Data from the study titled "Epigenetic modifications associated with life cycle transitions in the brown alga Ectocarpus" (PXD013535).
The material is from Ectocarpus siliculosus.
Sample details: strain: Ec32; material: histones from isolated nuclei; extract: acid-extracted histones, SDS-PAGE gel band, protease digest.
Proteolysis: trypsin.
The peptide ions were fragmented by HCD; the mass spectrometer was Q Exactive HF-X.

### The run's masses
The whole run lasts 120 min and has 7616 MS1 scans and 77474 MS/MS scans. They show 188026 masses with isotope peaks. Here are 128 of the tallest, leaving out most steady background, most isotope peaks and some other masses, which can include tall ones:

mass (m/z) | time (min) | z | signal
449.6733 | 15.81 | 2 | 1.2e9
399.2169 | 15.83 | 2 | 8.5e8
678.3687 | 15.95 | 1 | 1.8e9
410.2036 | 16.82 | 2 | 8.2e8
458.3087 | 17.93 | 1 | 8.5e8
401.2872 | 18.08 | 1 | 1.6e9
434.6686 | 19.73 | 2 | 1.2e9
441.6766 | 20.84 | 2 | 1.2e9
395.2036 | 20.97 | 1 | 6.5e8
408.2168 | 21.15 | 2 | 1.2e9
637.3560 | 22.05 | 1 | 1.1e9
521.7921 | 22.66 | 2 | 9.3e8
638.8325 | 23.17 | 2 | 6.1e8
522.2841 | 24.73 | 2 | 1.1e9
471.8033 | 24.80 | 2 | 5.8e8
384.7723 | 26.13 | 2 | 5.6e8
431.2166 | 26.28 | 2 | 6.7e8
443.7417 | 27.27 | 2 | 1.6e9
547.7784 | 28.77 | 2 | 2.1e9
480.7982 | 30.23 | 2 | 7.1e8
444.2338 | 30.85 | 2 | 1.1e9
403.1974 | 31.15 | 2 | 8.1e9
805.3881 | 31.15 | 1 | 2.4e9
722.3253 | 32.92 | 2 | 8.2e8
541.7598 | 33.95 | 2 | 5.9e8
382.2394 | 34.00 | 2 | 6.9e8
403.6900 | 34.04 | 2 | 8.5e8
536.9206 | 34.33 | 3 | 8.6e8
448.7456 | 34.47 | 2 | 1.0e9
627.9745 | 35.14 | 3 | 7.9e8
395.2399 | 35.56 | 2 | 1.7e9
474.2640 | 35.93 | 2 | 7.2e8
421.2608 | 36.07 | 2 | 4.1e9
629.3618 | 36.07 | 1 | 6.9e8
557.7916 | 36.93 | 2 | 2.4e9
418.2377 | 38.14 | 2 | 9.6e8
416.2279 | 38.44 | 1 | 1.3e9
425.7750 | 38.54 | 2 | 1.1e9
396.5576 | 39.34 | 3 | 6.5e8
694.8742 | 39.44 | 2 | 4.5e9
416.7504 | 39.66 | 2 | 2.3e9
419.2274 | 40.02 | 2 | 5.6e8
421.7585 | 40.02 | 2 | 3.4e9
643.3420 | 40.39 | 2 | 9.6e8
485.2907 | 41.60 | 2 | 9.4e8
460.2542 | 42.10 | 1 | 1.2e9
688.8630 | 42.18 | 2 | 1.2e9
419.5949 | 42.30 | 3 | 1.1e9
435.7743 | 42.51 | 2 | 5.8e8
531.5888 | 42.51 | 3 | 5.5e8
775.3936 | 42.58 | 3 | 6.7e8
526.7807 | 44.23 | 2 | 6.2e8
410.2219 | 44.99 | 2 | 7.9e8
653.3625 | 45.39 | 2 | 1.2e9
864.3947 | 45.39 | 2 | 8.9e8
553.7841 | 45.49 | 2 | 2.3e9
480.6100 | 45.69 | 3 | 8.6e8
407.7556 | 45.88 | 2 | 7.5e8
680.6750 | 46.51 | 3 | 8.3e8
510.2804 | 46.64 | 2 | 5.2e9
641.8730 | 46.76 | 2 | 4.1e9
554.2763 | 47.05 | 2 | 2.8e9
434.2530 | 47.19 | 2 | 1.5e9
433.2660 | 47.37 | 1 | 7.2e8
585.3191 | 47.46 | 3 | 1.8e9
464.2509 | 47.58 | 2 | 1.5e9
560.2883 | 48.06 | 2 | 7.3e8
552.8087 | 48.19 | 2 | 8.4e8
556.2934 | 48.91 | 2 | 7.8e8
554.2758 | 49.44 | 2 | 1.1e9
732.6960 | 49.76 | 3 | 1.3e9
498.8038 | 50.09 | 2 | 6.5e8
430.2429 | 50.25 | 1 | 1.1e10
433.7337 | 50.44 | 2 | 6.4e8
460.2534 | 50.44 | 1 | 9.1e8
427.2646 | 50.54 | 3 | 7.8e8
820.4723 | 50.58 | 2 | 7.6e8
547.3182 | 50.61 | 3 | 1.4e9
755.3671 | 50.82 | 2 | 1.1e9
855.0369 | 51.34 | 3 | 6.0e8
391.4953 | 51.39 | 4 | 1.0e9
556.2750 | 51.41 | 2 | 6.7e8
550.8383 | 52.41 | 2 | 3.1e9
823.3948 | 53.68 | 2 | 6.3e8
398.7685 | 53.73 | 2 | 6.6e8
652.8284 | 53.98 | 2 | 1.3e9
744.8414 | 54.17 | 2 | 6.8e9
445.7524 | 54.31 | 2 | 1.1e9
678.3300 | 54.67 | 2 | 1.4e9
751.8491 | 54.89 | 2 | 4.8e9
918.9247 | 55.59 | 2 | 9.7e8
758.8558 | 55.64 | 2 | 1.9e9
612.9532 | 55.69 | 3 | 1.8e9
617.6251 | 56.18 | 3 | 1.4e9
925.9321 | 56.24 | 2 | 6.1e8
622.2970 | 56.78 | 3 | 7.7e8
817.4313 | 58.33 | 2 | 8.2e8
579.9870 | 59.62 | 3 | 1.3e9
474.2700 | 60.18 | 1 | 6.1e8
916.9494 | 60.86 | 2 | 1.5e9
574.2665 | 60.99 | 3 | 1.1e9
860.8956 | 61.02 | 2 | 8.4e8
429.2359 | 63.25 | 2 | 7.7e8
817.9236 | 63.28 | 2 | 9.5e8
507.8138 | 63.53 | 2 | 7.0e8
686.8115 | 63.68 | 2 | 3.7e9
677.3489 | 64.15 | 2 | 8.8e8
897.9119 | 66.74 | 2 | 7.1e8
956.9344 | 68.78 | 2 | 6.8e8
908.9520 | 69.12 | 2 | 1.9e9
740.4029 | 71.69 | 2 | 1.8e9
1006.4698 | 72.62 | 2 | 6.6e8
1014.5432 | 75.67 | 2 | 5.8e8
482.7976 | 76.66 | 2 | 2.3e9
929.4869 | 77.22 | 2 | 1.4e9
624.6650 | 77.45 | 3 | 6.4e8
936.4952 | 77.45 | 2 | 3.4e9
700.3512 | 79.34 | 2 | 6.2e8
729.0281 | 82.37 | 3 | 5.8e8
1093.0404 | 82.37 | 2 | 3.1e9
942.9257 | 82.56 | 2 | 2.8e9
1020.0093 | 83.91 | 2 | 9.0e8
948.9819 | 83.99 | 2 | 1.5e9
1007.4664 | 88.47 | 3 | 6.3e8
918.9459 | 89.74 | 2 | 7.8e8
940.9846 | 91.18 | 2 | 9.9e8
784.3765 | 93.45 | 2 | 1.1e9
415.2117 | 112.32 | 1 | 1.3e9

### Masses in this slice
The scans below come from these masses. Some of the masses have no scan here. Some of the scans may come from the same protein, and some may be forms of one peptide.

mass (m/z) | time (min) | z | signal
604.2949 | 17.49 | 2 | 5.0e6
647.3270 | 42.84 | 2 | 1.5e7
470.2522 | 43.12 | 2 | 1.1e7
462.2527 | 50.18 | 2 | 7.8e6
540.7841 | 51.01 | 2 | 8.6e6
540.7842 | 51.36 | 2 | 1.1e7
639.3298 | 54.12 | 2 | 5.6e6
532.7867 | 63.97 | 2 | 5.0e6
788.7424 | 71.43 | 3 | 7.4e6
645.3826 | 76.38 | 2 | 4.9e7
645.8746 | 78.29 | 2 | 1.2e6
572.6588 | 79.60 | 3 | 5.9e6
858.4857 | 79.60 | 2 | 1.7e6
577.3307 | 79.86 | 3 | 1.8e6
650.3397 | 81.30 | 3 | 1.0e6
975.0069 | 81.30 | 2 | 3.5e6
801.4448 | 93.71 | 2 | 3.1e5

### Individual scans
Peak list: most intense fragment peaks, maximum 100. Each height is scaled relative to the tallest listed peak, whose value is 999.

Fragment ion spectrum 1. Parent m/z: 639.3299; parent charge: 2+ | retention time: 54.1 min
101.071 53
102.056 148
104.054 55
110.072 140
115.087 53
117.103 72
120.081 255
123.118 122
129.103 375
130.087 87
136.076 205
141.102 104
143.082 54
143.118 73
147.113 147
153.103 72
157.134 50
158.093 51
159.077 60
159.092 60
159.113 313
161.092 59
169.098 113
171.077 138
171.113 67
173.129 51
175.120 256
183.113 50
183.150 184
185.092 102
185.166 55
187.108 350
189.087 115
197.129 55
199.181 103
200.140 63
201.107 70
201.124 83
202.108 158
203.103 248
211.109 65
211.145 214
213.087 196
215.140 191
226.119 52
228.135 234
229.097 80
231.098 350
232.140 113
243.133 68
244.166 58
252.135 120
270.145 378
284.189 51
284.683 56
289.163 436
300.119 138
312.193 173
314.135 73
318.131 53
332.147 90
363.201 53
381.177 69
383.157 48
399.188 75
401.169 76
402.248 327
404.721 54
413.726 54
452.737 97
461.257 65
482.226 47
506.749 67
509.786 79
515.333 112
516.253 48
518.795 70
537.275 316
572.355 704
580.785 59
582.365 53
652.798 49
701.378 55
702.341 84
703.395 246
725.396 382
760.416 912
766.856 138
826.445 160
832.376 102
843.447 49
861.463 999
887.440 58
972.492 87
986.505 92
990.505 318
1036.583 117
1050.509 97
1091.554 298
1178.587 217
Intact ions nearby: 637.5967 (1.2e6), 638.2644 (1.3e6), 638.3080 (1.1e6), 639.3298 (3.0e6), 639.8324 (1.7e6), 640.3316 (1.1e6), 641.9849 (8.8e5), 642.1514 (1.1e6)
Hits:
1) VSTETGMGLLGGR (high)
Matched peaks:
* 102.056 = Imm-E
* 104.054 = Imm-M
* 143.118 = internal GL-CO
* 158.093 = y1-NH3
* 159.077 = internal TG
* 159.113 = a2
* 161.092 = internal ST-CO
* 169.098 = b2-H2O
* 171.077 = internal ST-H2O
* 171.113 = internal GL
* 175.120 = y1
* 187.108 = b2
* 189.087 = internal ST
* 203.103 = internal TE-CO
* 213.087 = internal TE-H2O
* 228.135 = internal LGG
* 231.098 = internal TE
* 232.140 = y2
* 270.145 = b3-H2O
* 289.163 = y3
* 300.119 = internal STE-H2O
* 314.135 = internal TET-H2O
* 318.131 = internal STE
* 332.147 = internal TET
* 399.188 = b4-H2O
* 402.248 = y4
* 515.333 = y5
* 537.275 = y11-H2O(2+)
* 572.355 = y6
* 703.395 = y7
* 760.416 = y8
* 843.447 = y9-H2O
* 861.463 = y9
* 972.492 = y10-H2O
* 990.505 = y10
* 1091.554 = y11
* 1178.587 = y12

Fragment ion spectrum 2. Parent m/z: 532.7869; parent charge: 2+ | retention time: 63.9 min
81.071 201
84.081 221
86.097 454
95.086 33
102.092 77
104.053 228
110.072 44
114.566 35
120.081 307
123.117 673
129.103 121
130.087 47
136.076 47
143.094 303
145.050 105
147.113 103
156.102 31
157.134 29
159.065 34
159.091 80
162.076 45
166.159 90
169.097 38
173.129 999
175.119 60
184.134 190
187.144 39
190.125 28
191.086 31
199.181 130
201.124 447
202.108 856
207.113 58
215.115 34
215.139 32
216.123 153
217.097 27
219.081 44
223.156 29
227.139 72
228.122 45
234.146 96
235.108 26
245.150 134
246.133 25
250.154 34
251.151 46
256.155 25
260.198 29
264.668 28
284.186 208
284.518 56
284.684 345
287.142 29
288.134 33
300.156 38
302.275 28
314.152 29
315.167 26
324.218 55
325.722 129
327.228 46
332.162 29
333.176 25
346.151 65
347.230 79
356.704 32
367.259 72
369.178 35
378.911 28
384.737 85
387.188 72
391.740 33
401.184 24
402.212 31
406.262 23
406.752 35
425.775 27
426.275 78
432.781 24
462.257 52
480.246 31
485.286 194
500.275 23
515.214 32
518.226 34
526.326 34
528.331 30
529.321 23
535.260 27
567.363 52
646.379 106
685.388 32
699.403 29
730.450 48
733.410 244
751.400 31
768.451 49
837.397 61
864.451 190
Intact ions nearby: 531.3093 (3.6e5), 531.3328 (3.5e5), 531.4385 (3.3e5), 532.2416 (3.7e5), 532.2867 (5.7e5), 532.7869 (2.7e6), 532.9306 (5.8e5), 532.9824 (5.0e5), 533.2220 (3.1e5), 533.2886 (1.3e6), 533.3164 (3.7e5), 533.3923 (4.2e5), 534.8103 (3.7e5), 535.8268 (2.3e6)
Hits:
1) SLMSIADLSK (high)
Matched peaks:
* 84.081 = Imm-K-NH3
* 86.097 = Imm-L/I
* 104.053 = Imm-M
* 129.103 = y1-H2O
* 130.087 = y1-NH3
* 147.113 = y1
* 173.129 = a2
* 201.124 = b2
* 234.146 = y2
* 300.156 = internal IAD
* 314.152 = b3-H2O
* 332.162 = b3
* 347.230 = y3
* 387.188 = internal SIAD
* 401.184 = b4-H2O
* 462.257 = y4
* 646.379 = y6
* 733.410 = y7
* 864.451 = y8

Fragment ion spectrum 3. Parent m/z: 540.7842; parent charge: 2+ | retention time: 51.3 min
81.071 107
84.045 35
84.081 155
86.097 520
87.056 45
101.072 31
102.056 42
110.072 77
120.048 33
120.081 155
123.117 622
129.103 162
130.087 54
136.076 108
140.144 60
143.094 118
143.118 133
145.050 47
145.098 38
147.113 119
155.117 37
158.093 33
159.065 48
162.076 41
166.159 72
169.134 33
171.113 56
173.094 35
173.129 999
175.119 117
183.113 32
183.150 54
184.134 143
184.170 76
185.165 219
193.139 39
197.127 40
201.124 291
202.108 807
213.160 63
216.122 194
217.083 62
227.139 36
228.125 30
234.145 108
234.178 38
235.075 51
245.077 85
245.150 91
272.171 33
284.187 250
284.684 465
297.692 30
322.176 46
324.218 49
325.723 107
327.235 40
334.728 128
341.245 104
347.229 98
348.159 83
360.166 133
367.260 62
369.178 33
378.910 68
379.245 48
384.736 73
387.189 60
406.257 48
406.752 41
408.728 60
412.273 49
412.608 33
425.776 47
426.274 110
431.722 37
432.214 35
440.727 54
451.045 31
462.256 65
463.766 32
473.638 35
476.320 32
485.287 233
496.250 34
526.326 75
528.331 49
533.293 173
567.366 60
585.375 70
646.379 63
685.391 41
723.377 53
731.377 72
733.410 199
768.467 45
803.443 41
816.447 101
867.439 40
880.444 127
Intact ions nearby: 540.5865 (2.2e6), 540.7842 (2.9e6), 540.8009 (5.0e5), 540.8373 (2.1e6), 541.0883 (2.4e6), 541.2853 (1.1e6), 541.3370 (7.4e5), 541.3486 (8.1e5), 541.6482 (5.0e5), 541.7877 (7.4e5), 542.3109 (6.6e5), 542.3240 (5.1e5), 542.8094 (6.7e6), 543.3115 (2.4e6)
Relative to scan 2, this peptide measures about 15.99 Da heavier. Shared peaks include that scan's b2, y1, y2, y3, y4, y6 and y7. Shifted by that mass: scan 2's b3 to 348.159, y8 to 880.444.
Hits:
1) SLM(+15.99)SIADLSK (high)
Matched peaks:
* 84.081 = Imm-K-NH3
* 86.097 = Imm-L/I
* 129.103 = y1-H2O
* 130.087 = y1-NH3
* 147.113 = y1
* 173.129 = a2
* 183.113 = b2-H2O
* 201.124 = b2
* 234.145 = y2
* 347.229 = y3
* 348.159 = b3
* 387.189 = internal SIAD
* 408.728 = y8-CH4SO(2+)
* 431.722 = y8-H2O(2+)
* 432.214 = y8-NH3(2+)
* 440.727 = y8(2+)
* 462.256 = y4
* 533.293 = y5
* 646.379 = y6
* 733.410 = y7
* 816.447 = y8-CH4SO
* 880.444 = y8

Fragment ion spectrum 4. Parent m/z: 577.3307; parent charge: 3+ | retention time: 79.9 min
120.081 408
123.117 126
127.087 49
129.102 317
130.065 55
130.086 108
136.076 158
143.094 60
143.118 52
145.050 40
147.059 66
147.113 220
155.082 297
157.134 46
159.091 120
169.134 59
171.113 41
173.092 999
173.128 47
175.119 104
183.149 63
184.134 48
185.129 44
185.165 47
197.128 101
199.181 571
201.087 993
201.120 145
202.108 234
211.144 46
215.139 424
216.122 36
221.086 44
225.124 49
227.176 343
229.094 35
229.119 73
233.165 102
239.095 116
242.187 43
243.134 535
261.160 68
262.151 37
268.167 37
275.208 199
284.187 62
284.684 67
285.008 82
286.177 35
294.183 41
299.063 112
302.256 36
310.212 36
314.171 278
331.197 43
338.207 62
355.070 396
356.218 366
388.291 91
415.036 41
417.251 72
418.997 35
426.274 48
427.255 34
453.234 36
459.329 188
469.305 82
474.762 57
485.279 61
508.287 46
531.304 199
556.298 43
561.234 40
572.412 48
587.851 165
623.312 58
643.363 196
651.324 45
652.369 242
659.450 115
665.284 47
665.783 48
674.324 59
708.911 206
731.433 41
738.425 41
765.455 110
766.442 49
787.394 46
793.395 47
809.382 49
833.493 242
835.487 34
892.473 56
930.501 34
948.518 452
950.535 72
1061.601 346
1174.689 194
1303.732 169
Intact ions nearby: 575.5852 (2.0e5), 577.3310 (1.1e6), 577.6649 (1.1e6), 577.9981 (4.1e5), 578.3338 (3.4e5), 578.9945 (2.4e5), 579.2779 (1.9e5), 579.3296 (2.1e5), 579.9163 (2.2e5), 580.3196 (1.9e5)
Hits:
1) AELIELLDC(+71.04)SIALKK (fairly high)
Matched peaks:
* 129.102 = y1-H2O
* 130.086 = y1-NH3
* 147.113 = y1
* 157.134 = internal IA-CO
* 173.092 = a2
* 185.129 = internal IA
* 199.181 = internal LI-CO
* 201.087 = b2
* 215.139 = internal EL-CO
* 225.124 = internal EL-H2O
* 227.176 = internal LI
* 229.119 = internal LD
* 242.187 = internal LK
* 243.134 = internal EL
* 275.208 = y2
* 286.177 = a3
* 314.171 = b3
* 338.207 = internal ELI-H2O
* 356.218 = internal ELI
* 388.291 = y3
* 417.251 = y7(2+)
* 427.255 = b4
* 459.329 = y4
* 469.305 = internal LIEL
* 474.762 = y8(2+)
* 531.304 = y9(2+)
* 556.298 = b5
* 572.412 = y5
* 587.851 = y10(2+)
* 643.363 = y11-H2O(2+)
* 652.369 = y11(2+)
* 659.450 = y6
* 708.911 = y12(2+)
* 765.455 = y13(2+)
* 833.493 = y7
* 930.501 = y8-H2O
* 948.518 = y8
* 1061.601 = y9
* 1174.689 = y10
* 1303.732 = y11

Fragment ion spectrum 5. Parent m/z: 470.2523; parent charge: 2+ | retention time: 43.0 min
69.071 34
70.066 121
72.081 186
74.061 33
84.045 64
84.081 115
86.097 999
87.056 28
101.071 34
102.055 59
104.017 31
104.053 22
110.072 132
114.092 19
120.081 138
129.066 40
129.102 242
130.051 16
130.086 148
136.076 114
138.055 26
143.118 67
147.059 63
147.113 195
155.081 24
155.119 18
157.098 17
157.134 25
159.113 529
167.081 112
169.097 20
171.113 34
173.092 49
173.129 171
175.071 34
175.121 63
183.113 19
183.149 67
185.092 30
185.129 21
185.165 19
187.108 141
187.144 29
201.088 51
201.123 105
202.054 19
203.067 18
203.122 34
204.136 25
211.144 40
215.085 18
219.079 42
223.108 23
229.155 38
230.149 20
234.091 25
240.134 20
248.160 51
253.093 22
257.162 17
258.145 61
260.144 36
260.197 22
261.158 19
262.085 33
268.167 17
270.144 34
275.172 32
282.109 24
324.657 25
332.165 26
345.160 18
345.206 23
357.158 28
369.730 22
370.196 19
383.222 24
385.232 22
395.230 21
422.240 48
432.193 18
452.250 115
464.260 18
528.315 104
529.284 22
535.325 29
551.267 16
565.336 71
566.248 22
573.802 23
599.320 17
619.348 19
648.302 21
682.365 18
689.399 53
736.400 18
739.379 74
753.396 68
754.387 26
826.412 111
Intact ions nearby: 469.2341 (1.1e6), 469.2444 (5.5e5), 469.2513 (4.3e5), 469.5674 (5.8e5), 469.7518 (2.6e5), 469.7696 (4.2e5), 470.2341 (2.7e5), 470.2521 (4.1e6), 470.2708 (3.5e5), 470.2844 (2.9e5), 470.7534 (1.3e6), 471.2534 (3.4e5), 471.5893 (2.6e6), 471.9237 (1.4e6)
Hits:
1) SVAM(+15.99)IFQK (high)
Matched peaks:
* 72.081 = Imm-V
* 84.045 = Imm-Q-NH3
* 84.081 = Imm-K-NH3
* 86.097 = Imm-L/I
* 101.071 = Imm-Q
* 104.053 = Imm-M
* 120.081 = Imm-F
* 129.102 = y1-H2O
* 130.086 = y1-NH3
* 143.118 = internal VA-CO
* 147.113 = y1
* 159.113 = a2
* 169.097 = b2-H2O
* 171.113 = internal VA
* 187.108 = b2
* 219.079 = internal AM(+15.99)
* 230.149 = a3
* 240.134 = b3-H2O
* 257.162 = y2-H2O
* 258.145 = b3
* 261.158 = internal IF
* 268.167 = y4(2+)
* 275.172 = y2
* 332.165 = internal AM(+15.99)I
* 422.240 = y3
* 535.325 = y4
* 682.365 = y5
* 689.399 = y6-CH4SO
* 753.396 = y6

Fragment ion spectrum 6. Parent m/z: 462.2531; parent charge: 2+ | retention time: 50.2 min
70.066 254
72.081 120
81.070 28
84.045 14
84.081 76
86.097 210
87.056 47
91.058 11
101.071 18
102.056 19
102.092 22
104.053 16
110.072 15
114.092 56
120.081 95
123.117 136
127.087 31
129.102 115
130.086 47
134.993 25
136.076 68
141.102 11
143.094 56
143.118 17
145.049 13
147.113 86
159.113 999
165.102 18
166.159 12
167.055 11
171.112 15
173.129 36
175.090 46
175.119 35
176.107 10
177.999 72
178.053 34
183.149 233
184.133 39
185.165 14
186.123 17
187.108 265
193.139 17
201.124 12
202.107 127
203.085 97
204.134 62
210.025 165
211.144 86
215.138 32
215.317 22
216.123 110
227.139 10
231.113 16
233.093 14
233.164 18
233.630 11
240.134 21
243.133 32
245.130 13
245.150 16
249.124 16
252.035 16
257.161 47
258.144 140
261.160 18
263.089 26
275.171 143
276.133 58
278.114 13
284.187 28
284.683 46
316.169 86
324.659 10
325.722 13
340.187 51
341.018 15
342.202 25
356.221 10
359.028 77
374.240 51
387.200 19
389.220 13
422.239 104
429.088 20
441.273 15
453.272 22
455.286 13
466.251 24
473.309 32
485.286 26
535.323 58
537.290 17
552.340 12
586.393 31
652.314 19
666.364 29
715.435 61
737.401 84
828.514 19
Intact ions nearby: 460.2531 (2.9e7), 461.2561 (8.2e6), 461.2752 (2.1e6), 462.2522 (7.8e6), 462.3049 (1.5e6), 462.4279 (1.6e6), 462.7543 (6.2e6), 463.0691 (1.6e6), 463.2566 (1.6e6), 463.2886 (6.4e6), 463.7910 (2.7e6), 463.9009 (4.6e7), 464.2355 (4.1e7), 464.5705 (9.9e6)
Compared with scan 5, this peptide measures about 16.00 Da lighter. Recurring here: that scan's b2, b3, y1, y2, y3 and y4. Moved by the same mass: scan 5's y5 to 666.364, y6 to 737.401.
Hits:
1) SVAMIFQK (high)
Matched peaks:
* 72.081 = Imm-V
* 84.045 = Imm-Q-NH3
* 84.081 = Imm-K-NH3
* 86.097 = Imm-L/I
* 101.071 = Imm-Q
* 104.053 = Imm-M
* 120.081 = Imm-F
* 129.102 = y1-H2O
* 130.086 = y1-NH3
* 143.118 = internal VA-CO
* 147.113 = y1
* 159.113 = a2
* 171.112 = internal VA
* 175.090 = internal AM-CO
* 187.108 = b2
* 203.085 = internal AM
* 233.164 = internal IF-CO
* 240.134 = b3-H2O
* 245.130 = internal MI
* 257.161 = y2-H2O
* 258.144 = b3
* 261.160 = internal IF
* 275.171 = y2
* 276.133 = internal FQ
* 316.169 = internal AMI
* 389.220 = internal IFQ
* 422.239 = y3
* 535.323 = y4
* 666.364 = y5
* 737.401 = y6

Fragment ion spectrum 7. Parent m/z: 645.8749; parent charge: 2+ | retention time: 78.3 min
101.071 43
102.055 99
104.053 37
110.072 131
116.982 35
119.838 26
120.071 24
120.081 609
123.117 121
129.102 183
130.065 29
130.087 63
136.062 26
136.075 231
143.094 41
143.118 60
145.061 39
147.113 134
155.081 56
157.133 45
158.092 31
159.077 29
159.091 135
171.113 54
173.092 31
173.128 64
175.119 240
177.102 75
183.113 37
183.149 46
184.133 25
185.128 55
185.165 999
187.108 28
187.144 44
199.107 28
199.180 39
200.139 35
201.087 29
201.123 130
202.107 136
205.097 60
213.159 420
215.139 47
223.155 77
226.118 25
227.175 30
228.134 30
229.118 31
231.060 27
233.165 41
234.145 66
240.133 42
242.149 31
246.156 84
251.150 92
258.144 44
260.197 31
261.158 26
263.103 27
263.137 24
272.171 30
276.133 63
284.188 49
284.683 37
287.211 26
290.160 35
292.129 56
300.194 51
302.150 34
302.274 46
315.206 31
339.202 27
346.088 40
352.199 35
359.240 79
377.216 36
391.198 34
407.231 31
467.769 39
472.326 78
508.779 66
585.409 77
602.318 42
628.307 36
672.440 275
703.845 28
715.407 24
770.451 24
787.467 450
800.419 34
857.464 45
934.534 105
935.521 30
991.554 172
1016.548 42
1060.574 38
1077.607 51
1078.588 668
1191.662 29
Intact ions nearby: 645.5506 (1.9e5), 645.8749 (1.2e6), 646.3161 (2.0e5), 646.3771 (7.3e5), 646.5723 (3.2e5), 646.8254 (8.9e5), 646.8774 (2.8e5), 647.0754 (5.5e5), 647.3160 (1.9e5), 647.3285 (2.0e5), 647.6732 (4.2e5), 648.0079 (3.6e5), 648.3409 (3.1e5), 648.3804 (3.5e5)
Hits:
1) VLSGFN(+0.98)SLLLAR (high)
Matched peaks:
* 120.081 = Imm-F
* 145.061 = internal SG
* 157.133 = internal LA-CO
* 158.092 = y1-NH3
* 173.128 = internal LS-CO
* 175.119 = y1
* 177.102 = internal GF-CO
* 183.113 = internal LS-H2O
* 185.128 = internal LA
* 185.165 = a2
* 199.180 = internal LL-CO
* 201.123 = internal LS
* 205.097 = internal GF
* 213.159 = b2
* 227.175 = internal LL
* 240.133 = internal LSG-H2O
* 246.156 = y2
* 258.144 = internal LSG
* 263.103 = internal FN(+0.98)
* 292.129 = internal SGF
* 300.194 = b3
* 339.202 = b4-H2O
* 359.240 = y3
* 467.769 = y8(2+)
* 472.326 = y4
* 585.409 = y5
* 672.440 = y6
* 787.467 = y7
* 934.534 = y8
* 991.554 = y9
* 1060.574 = y10-H2O
* 1078.588 = y10
* 1191.662 = y11

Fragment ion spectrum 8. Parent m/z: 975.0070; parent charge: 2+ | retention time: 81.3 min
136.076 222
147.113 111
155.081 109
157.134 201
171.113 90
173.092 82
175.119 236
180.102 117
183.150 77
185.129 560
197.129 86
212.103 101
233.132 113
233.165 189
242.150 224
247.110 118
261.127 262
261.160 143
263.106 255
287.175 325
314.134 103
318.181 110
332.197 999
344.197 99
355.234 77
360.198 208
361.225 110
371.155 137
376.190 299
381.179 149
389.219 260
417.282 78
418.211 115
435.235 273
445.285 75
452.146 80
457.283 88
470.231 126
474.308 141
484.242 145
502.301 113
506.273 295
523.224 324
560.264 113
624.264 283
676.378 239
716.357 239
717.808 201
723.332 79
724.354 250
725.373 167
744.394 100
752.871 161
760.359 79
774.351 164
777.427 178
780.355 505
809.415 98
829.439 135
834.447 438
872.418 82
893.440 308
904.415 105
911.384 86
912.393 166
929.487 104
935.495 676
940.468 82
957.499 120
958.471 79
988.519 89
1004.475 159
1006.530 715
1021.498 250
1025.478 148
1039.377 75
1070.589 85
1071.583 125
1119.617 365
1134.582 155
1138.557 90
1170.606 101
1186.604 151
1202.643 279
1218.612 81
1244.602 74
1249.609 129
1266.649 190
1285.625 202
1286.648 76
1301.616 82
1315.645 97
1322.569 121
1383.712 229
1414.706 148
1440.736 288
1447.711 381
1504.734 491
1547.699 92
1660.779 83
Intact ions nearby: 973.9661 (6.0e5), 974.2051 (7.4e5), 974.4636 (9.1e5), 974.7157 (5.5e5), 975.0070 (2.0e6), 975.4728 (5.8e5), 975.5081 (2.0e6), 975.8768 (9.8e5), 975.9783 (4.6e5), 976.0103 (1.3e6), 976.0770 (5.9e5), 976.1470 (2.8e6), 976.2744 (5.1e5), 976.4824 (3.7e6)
Hits:
1) ALFLGPTDIQLGVNESM(+15.99)K (high)
Matched peaks:
* 147.113 = y1
* 157.134 = a2
* 185.129 = b2
* 314.134 = internal PTD
* 318.181 = internal FLG
* 332.197 = b3
* 355.234 = internal IQL
* 371.155 = internal GPTD
* 381.179 = y3
* 445.285 = b4
* 474.308 = a5
* 502.301 = b5
* 560.264 = y5-CH4SO
* 624.264 = y5
* 716.357 = y7-CH4SO
* 723.332 = y6
* 724.354 = y13(2+)
* 752.871 = y14(2+)
* 780.355 = y7
* 809.415 = y15(2+)
* 829.439 = y8-CH4SO
* 893.440 = y8
* 957.499 = y9-CH4SO
* 1004.475 = y9-NH3
* 1021.498 = y9
* 1070.589 = y10-CH4SO
* 1134.582 = y10
* 1249.609 = y11
* 1383.712 = y13-CH4SO
* 1440.736 = y14-CH4SO
* 1447.711 = y13
* 1504.734 = y14

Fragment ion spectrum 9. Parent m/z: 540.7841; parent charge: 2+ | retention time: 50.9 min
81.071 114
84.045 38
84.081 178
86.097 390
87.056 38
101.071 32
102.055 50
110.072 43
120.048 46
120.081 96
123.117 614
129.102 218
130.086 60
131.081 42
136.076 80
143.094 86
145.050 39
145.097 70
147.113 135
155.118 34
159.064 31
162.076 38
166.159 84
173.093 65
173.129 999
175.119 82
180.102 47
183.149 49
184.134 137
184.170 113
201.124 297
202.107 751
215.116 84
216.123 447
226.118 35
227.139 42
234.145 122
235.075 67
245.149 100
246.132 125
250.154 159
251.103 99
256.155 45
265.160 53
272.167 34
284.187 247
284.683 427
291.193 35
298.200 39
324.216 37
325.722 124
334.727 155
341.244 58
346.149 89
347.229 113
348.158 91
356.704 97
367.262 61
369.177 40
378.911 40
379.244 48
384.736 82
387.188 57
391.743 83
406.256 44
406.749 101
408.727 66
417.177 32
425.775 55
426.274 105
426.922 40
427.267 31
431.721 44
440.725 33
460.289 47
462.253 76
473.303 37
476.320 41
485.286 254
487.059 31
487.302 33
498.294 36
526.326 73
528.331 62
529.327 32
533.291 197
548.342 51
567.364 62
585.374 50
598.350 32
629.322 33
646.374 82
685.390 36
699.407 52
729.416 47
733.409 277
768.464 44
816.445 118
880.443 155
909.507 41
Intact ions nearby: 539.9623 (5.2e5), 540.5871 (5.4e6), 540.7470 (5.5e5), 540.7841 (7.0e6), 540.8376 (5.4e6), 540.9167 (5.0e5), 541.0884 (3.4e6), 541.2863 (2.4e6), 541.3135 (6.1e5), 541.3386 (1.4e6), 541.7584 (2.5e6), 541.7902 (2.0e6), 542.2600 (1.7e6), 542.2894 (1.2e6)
Same precursor as scan 3 and at about the same time. Shared peaks include that scan's y2, y3, y4, y5, y6, y7, y8 and y8(2+).
Hits:
1) SLM(+15.99)SIADLSK (high)
Matched peaks:
* 84.081 = Imm-K-NH3
* 86.097 = Imm-L/I
* 129.102 = y1-H2O
* 130.086 = y1-NH3
* 147.113 = y1
* 173.129 = a2
* 201.124 = b2
* 234.145 = y2
* 347.229 = y3
* 348.158 = b3
* 387.188 = internal SIAD
* 408.727 = y8-CH4SO(2+)
* 417.177 = b4-H2O
* 431.721 = y8-H2O(2+)
* 440.725 = y8(2+)
* 462.253 = y4
* 533.291 = y5
* 646.374 = y6
* 733.409 = y7
* 816.445 = y8-CH4SO
* 880.443 = y8

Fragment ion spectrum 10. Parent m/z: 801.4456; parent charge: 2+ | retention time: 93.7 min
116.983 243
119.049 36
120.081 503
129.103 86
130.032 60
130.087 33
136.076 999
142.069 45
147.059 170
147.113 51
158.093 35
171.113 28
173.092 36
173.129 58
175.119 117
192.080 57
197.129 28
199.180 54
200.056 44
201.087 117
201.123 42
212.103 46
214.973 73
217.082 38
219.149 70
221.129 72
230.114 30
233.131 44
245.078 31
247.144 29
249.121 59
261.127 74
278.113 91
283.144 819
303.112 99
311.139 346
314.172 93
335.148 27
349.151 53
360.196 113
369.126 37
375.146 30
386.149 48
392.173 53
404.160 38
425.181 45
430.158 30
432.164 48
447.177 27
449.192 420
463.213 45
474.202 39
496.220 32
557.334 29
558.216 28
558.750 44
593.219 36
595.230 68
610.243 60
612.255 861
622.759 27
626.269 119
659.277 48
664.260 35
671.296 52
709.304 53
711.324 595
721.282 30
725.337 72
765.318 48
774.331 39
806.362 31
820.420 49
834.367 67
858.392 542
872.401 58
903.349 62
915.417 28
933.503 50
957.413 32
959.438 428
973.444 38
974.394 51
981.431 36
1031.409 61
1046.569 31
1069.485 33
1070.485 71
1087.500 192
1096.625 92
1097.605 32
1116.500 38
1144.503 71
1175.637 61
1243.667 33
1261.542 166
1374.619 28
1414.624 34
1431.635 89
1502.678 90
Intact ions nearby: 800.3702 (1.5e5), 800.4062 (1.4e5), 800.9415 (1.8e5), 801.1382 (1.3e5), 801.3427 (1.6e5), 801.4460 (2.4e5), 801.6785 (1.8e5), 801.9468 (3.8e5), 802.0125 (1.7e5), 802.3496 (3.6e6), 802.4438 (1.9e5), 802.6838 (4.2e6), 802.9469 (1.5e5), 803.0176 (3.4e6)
Hits: unidentified

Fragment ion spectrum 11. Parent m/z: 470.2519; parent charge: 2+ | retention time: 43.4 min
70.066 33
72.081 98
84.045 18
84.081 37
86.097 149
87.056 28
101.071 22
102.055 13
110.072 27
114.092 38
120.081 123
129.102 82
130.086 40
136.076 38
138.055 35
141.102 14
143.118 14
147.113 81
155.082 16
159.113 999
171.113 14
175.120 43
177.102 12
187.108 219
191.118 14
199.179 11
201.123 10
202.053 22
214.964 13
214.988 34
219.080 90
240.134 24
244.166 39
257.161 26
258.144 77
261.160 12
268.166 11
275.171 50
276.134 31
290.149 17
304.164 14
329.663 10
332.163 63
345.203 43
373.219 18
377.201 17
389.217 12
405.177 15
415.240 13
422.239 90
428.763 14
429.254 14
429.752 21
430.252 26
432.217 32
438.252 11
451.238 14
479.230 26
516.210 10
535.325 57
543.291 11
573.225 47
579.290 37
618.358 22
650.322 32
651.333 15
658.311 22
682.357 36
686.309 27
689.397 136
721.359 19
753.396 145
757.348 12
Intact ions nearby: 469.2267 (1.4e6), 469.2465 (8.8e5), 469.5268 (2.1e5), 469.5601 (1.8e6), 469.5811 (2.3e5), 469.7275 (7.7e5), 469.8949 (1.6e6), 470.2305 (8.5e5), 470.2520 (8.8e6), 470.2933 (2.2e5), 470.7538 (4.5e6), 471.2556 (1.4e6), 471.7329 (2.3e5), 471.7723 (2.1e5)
Same precursor as scan 5 and at about the same time. The peaks in common include scan 5's b3, y1, y2, y3, y4, y4(2+), y5 and y6.
Hits:
1) SVAM(+15.99)IFQK (high)
Matched peaks:
* 72.081 = Imm-V
* 84.045 = Imm-Q-NH3
* 84.081 = Imm-K-NH3
* 86.097 = Imm-L/I
* 101.071 = Imm-Q
* 120.081 = Imm-F
* 129.102 = y1-H2O
* 130.086 = y1-NH3
* 143.118 = internal VA-CO
* 147.113 = y1
* 159.113 = a2
* 171.113 = internal VA
* 187.108 = b2
* 219.080 = internal AM(+15.99)
* 240.134 = b3-H2O
* 257.161 = y2-H2O
* 258.144 = b3
* 261.160 = internal IF
* 268.166 = y4(2+)
* 275.171 = y2
* 276.134 = internal FQ
* 332.163 = internal AM(+15.99)I
* 345.203 = y6-CH4SO(2+)
* 377.201 = y6(2+)
* 389.217 = internal IFQ
* 405.177 = b4
* 422.239 = y3
* 438.252 = p-CH4SO(2+)
* 479.230 = internal AM(+15.99)IF
* 535.325 = y4
* 618.358 = y5-CH4SO
* 682.357 = y5
* 689.397 = y6-CH4SO
* 753.396 = y6
Probable co-eluting peptide: DRDEGLAAFQER [z=3] - y1 175.120, y2 304.164, y3 432.217, b5 573.225, y4 579.290, y5 650.322, b6 686.309, y6 721.359, b7 757.348

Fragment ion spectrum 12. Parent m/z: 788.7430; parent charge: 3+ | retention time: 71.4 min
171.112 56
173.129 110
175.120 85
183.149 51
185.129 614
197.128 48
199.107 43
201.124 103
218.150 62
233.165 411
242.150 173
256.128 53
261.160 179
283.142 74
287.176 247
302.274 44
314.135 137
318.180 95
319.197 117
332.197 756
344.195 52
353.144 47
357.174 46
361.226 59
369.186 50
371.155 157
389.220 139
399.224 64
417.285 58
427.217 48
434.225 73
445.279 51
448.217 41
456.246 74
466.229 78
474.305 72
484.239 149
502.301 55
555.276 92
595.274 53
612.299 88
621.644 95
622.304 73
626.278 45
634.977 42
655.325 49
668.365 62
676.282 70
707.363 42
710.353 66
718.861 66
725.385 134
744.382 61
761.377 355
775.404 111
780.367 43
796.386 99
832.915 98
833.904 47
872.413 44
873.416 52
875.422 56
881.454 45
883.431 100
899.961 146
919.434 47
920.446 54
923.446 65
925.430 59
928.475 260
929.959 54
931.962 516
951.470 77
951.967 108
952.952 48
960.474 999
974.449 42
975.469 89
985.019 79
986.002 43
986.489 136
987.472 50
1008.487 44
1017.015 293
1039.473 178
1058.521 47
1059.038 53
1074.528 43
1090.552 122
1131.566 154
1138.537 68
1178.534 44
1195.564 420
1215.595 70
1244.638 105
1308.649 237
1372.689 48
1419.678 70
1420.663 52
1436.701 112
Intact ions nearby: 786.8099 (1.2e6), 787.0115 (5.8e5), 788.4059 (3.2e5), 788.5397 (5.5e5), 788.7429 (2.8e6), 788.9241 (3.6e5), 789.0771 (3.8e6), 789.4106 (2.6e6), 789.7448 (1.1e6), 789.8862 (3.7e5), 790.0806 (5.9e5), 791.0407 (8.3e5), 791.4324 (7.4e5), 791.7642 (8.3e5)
Against scan 8, the neutral mass is about 415.21 Da heavier. Recurring here: that scan's b2, b3, b4 and b5. Shifted by that mass: that scan's y3 to 796.386 (y7 here), y5 to 1039.473 (y9 here), y6 to 1138.537 (y10 here), y7 to 1195.564 (y11 here), y8 to 1308.649 (y12 here).
Hits:
1) ALFLGPTDIQLGVNESM(+15.99)KDTAK (high)
Matched peaks:
* 171.112 = internal LG
* 185.129 = b2
* 199.107 = internal PT
* 201.124 = y2-NH3
* 218.150 = y2
* 233.165 = internal LF-CO
* 242.150 = internal IQ
* 256.128 = internal GPT
* 261.160 = internal LF
* 314.135 = internal PTD
* 318.180 = internal FLG
* 319.197 = y3
* 332.197 = b3
* 357.174 = internal DIQ
* 371.155 = internal GPTD
* 417.285 = a4
* 427.217 = internal PTDI
* 434.225 = y4
* 445.279 = b4
* 474.305 = a5
* 502.301 = b5
* 555.276 = internal PTDIQ
* 668.365 = internal PTDIQL
* 718.861 = y13(2+)
* 775.404 = y14(2+)
* 796.386 = y7
* 832.915 = y15(2+)
* 883.431 = y16(2+)
* 899.961 = y17-CH4SO(2+)
* 923.446 = y17-NH3(2+)
* 925.430 = y8
* 928.475 = y18-CH4SO(2+)
* 931.962 = y17(2+)
* 951.470 = y18-H2O(2+)
* 951.967 = y18-NH3(2+)
* 960.474 = y18(2+)
* 975.469 = y9-CH4SO
* 985.019 = y19-CH4SO(2+)
* 1017.015 = y19(2+)
* 1039.473 = y9
* 1090.552 = y20(2+)
* 1131.566 = y11-CH4SO
* 1138.537 = y10
* 1178.534 = y11-NH3
* 1195.564 = y11
* 1308.649 = y12
* 1419.678 = y13-NH3
* 1436.701 = y13

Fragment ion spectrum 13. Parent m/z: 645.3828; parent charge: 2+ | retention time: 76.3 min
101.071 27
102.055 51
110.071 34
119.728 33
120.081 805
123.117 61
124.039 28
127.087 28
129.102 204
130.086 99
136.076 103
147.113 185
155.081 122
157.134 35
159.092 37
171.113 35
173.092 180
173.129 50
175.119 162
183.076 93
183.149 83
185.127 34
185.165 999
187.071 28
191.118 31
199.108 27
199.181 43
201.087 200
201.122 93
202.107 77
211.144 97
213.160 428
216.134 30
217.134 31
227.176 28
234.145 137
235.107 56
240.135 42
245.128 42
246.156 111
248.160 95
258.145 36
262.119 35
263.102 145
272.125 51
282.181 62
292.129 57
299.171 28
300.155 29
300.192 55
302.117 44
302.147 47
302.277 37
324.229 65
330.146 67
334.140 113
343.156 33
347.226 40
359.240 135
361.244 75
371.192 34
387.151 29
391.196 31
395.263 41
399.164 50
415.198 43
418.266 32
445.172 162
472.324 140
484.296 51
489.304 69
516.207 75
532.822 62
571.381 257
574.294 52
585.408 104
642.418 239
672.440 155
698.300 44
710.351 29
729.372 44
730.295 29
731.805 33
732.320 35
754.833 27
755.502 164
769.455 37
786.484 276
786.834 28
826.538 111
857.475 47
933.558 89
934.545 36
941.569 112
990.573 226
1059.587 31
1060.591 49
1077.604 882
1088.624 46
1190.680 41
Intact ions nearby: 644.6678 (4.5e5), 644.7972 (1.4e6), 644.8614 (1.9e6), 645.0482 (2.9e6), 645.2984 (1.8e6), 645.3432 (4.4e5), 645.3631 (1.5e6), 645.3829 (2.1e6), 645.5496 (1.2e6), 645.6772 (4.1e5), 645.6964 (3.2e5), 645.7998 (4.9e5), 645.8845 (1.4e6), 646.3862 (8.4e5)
Compared with scan 7, this peptide measures about 0.98 Da lighter. The peaks in common include scan 7's b2, b3, y1, y2, y3, y4, y5 and y6. Moved by the same mass: scan 7's y7 to 786.484, y8 to 933.558, y9 to 990.573, y10 to 1077.604, y11 to 1190.680.
Hits:
1) VLSGFNSLLLAR (high)
Matched peaks:
* 120.081 = Imm-F
* 157.134 = internal LA-CO
* 173.129 = internal LS-CO
* 175.119 = y1
* 185.127 = internal LA
* 185.165 = a2
* 199.181 = internal LL-CO
* 201.122 = internal LS
* 213.160 = b2
* 227.176 = internal LL
* 240.135 = internal LSG-H2O
* 246.156 = y2
* 258.145 = internal LSG
* 262.119 = internal FN
* 282.181 = b3-H2O
* 292.129 = internal SGF
* 300.192 = b3
* 359.240 = y3
* 472.324 = y4
* 585.408 = y5
* 672.440 = y6
* 769.455 = y7-NH3
* 786.484 = y7
* 933.558 = y8
* 990.573 = y9
* 1059.587 = y10-H2O
* 1077.604 = y10
* 1190.680 = y11
Probable co-eluting peptide: EAFDALAPIITK [z=2] - y1 147.113, b2 201.087, y2 248.160, y3 361.244, y5 571.381, y6 642.418, y7 755.502, y8 826.538, y9 941.569

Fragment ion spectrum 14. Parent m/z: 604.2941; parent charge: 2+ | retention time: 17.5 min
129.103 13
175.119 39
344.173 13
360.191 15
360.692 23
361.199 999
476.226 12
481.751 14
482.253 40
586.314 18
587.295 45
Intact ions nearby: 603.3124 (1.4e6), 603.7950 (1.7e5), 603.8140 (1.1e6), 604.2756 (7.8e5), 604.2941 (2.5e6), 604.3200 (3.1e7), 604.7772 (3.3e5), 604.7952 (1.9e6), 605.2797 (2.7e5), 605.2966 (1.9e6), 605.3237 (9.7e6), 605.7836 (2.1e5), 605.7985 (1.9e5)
Hits:
1) DSSSGIEKEQK (low)
Matched peaks:
* 129.103 = y1-H2O

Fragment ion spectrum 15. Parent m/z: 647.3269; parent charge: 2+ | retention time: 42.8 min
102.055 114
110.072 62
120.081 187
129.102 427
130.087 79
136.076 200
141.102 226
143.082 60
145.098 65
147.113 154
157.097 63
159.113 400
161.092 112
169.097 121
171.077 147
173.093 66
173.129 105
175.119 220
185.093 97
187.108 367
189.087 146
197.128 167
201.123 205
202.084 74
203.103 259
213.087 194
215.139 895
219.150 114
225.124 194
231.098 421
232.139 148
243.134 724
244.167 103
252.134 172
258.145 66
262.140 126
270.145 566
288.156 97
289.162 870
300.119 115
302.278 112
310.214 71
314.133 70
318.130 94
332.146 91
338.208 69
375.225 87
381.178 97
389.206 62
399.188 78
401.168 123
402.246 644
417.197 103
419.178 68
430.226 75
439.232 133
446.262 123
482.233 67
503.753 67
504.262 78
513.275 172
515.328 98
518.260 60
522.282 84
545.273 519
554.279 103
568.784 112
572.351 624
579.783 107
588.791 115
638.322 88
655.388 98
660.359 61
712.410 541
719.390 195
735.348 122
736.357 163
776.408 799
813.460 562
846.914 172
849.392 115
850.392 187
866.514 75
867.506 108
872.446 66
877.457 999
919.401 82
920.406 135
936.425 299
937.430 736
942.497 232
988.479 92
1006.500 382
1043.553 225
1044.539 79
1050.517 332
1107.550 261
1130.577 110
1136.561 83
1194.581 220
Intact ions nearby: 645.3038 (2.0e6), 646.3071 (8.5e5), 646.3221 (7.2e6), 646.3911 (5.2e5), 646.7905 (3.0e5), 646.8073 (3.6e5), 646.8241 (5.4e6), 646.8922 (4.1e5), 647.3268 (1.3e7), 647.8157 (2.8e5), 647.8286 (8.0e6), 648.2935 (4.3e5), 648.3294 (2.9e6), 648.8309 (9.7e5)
Relative to scan 1, this peptide measures about 15.99 Da heavier. Shared peaks include scan 1's b2, y1, y2, y3, y4, y5 and y6. Shifted by that mass: scan 1's y7 to 719.390, y8 to 776.408, y9 to 877.457, y10 to 1006.500, y11 to 1107.550.
Hits:
1) VSTETGM(+15.99)GLLGGR (high)
Matched peaks:
* 102.055 = Imm-E
* 159.113 = a2
* 161.092 = internal ST-CO
* 169.097 = b2-H2O
* 171.077 = internal ST-H2O
* 175.119 = y1
* 187.108 = b2
* 189.087 = internal ST
* 203.103 = internal TE-CO
* 213.087 = internal TE-H2O
* 231.098 = internal TE
* 232.139 = y2
* 270.145 = b3-H2O
* 288.156 = b3
* 289.162 = y3
* 300.119 = internal STE-H2O
* 314.133 = internal TET-H2O
* 318.130 = internal STE
* 332.146 = internal TET
* 389.206 = a4
* 399.188 = b4-H2O
* 402.246 = y4
* 417.197 = b4
* 419.178 = internal STET
* 430.226 = y9-H2O(2+)
* 439.232 = y9(2+)
* 503.753 = y10(2+)
* 515.328 = y5
* 545.273 = y11-H2O(2+)
* 554.279 = y11(2+)
* 572.351 = y6
* 588.791 = y12-H2O(2+)
* 638.322 = p-H2O(2+)
* 655.388 = y7-CH4SO
* 712.410 = y8-CH4SO
* 719.390 = y7
* 776.408 = y8
* 813.460 = y9-CH4SO
* 877.457 = y9
* 942.497 = y10-CH4SO
* 988.479 = y10-H2O
* 1006.500 = y10
* 1043.553 = y11-CH4SO
* 1107.550 = y11
* 1130.577 = y12-CH4SO
* 1194.581 = y12

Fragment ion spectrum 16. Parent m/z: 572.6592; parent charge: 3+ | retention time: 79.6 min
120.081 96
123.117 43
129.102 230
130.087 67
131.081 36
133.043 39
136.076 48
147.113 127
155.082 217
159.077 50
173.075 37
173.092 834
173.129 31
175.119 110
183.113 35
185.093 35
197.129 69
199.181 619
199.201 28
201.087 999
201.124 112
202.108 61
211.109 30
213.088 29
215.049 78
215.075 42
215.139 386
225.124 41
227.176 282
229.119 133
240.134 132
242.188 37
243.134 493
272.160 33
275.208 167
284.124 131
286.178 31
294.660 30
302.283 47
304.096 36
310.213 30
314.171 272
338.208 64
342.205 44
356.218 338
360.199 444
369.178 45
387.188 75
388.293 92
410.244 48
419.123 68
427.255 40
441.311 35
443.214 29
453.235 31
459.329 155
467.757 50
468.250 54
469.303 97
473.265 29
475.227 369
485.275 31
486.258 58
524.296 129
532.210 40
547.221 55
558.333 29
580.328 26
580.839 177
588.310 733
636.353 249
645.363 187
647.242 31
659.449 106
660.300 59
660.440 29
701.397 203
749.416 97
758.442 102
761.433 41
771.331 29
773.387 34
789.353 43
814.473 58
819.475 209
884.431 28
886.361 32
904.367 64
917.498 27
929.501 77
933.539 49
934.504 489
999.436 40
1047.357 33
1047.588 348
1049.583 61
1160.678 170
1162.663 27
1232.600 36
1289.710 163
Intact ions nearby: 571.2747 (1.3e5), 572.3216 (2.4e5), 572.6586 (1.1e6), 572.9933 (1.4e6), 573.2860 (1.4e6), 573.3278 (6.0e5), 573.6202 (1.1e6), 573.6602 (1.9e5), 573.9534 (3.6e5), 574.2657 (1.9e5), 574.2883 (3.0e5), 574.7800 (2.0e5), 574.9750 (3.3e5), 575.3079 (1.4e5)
Compared with scan 4, this peptide measures about 14.01 Da lighter. Shared peaks include scan 4's b2, b3, b4, y1, y2, y3, y4 and y6. Shifted by that mass, divided by the ion's charge: scan 4's y7 to 819.475, y7(2+) to 410.244, y8 to 934.504, y8(2+) to 467.757, y9 to 1047.588.
Hits:
1) AELIELLDC(+57.02)SIALKK (high)
Matched peaks:
* 129.102 = y1-H2O
* 130.087 = y1-NH3
* 133.043 = Imm-C(cam)
* 147.113 = y1
* 173.092 = a2
* 173.129 = internal SI-CO
* 183.113 = internal SI-H2O
* 199.181 = internal LI-CO
* 201.087 = b2
* 201.124 = internal SI
* 215.139 = internal EL-CO
* 225.124 = internal EL-H2O
* 227.176 = internal LI
* 229.119 = internal LD
* 242.188 = internal LK
* 243.134 = internal EL
* 272.160 = internal SIA
* 275.208 = y2
* 286.178 = a3
* 314.171 = b3
* 338.208 = internal ELI-H2O
* 342.205 = internal LLD
* 356.218 = internal ELI
* 388.293 = y3
* 410.244 = y7(2+)
* 427.255 = b4
* 459.329 = y4
* 467.757 = y8(2+)
* 469.303 = internal LIEL
* 524.296 = y9(2+)
* 580.839 = y10(2+)
* 636.353 = y11-H2O(2+)
* 645.363 = y11(2+)
* 659.449 = y6
* 758.442 = y13(2+)
* 819.475 = y7
* 934.504 = y8
* 1047.588 = y9
* 1160.678 = y10
* 1289.710 = y11

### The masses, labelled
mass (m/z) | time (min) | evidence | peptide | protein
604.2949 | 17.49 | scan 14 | DSSSGIEKEQK (uncertain) | OTC, if the peptide is right
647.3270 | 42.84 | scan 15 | VSTETGM(+15.99)GLLGGR | OTC
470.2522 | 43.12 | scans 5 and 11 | SVAM(+15.99)IFQK | OTC
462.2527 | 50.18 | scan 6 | SVAMIFQK | OTC
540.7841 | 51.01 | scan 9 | SLM(+15.99)SIADLSK | OTC
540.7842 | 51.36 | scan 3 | SLM(+15.99)SIADLSK | OTC
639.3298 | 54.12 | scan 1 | VSTETGMGLLGGR | OTC
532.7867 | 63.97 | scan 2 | SLMSIADLSK | OTC
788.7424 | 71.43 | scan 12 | ALFLGPTDIQLGVNESM(+15.99)KDTAK | OTC
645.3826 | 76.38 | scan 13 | VLSGFNSLLLAR | OTC
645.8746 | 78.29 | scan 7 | VLSGFN(+0.98)SLLLAR | OTC
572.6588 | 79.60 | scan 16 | AELIELLDC(+57.02)SIALKK | OTC
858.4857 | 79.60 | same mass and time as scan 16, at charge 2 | AELIELLDC(+57.02)SIALKK | OTC
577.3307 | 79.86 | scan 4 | AELIELLDC(+71.04)SIALKK | OTC
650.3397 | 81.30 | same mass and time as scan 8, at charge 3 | ALFLGPTDIQLGVNESM(+15.99)K | OTC
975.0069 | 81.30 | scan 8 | ALFLGPTDIQLGVNESM(+15.99)K | OTC
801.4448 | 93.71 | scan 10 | unlabelled | -

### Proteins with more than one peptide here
- Scans 1, 2, 3, 4, 5, 6, 7, 8, 9, 11, 12, 13, 15 and 16: 7 peptides of ornithine carbamoyltransferase (OTC, D8LLH5). These scans cover residues 14-38, 57-64 and 71-117 of its 320 residues. Scan 14 may belong here too.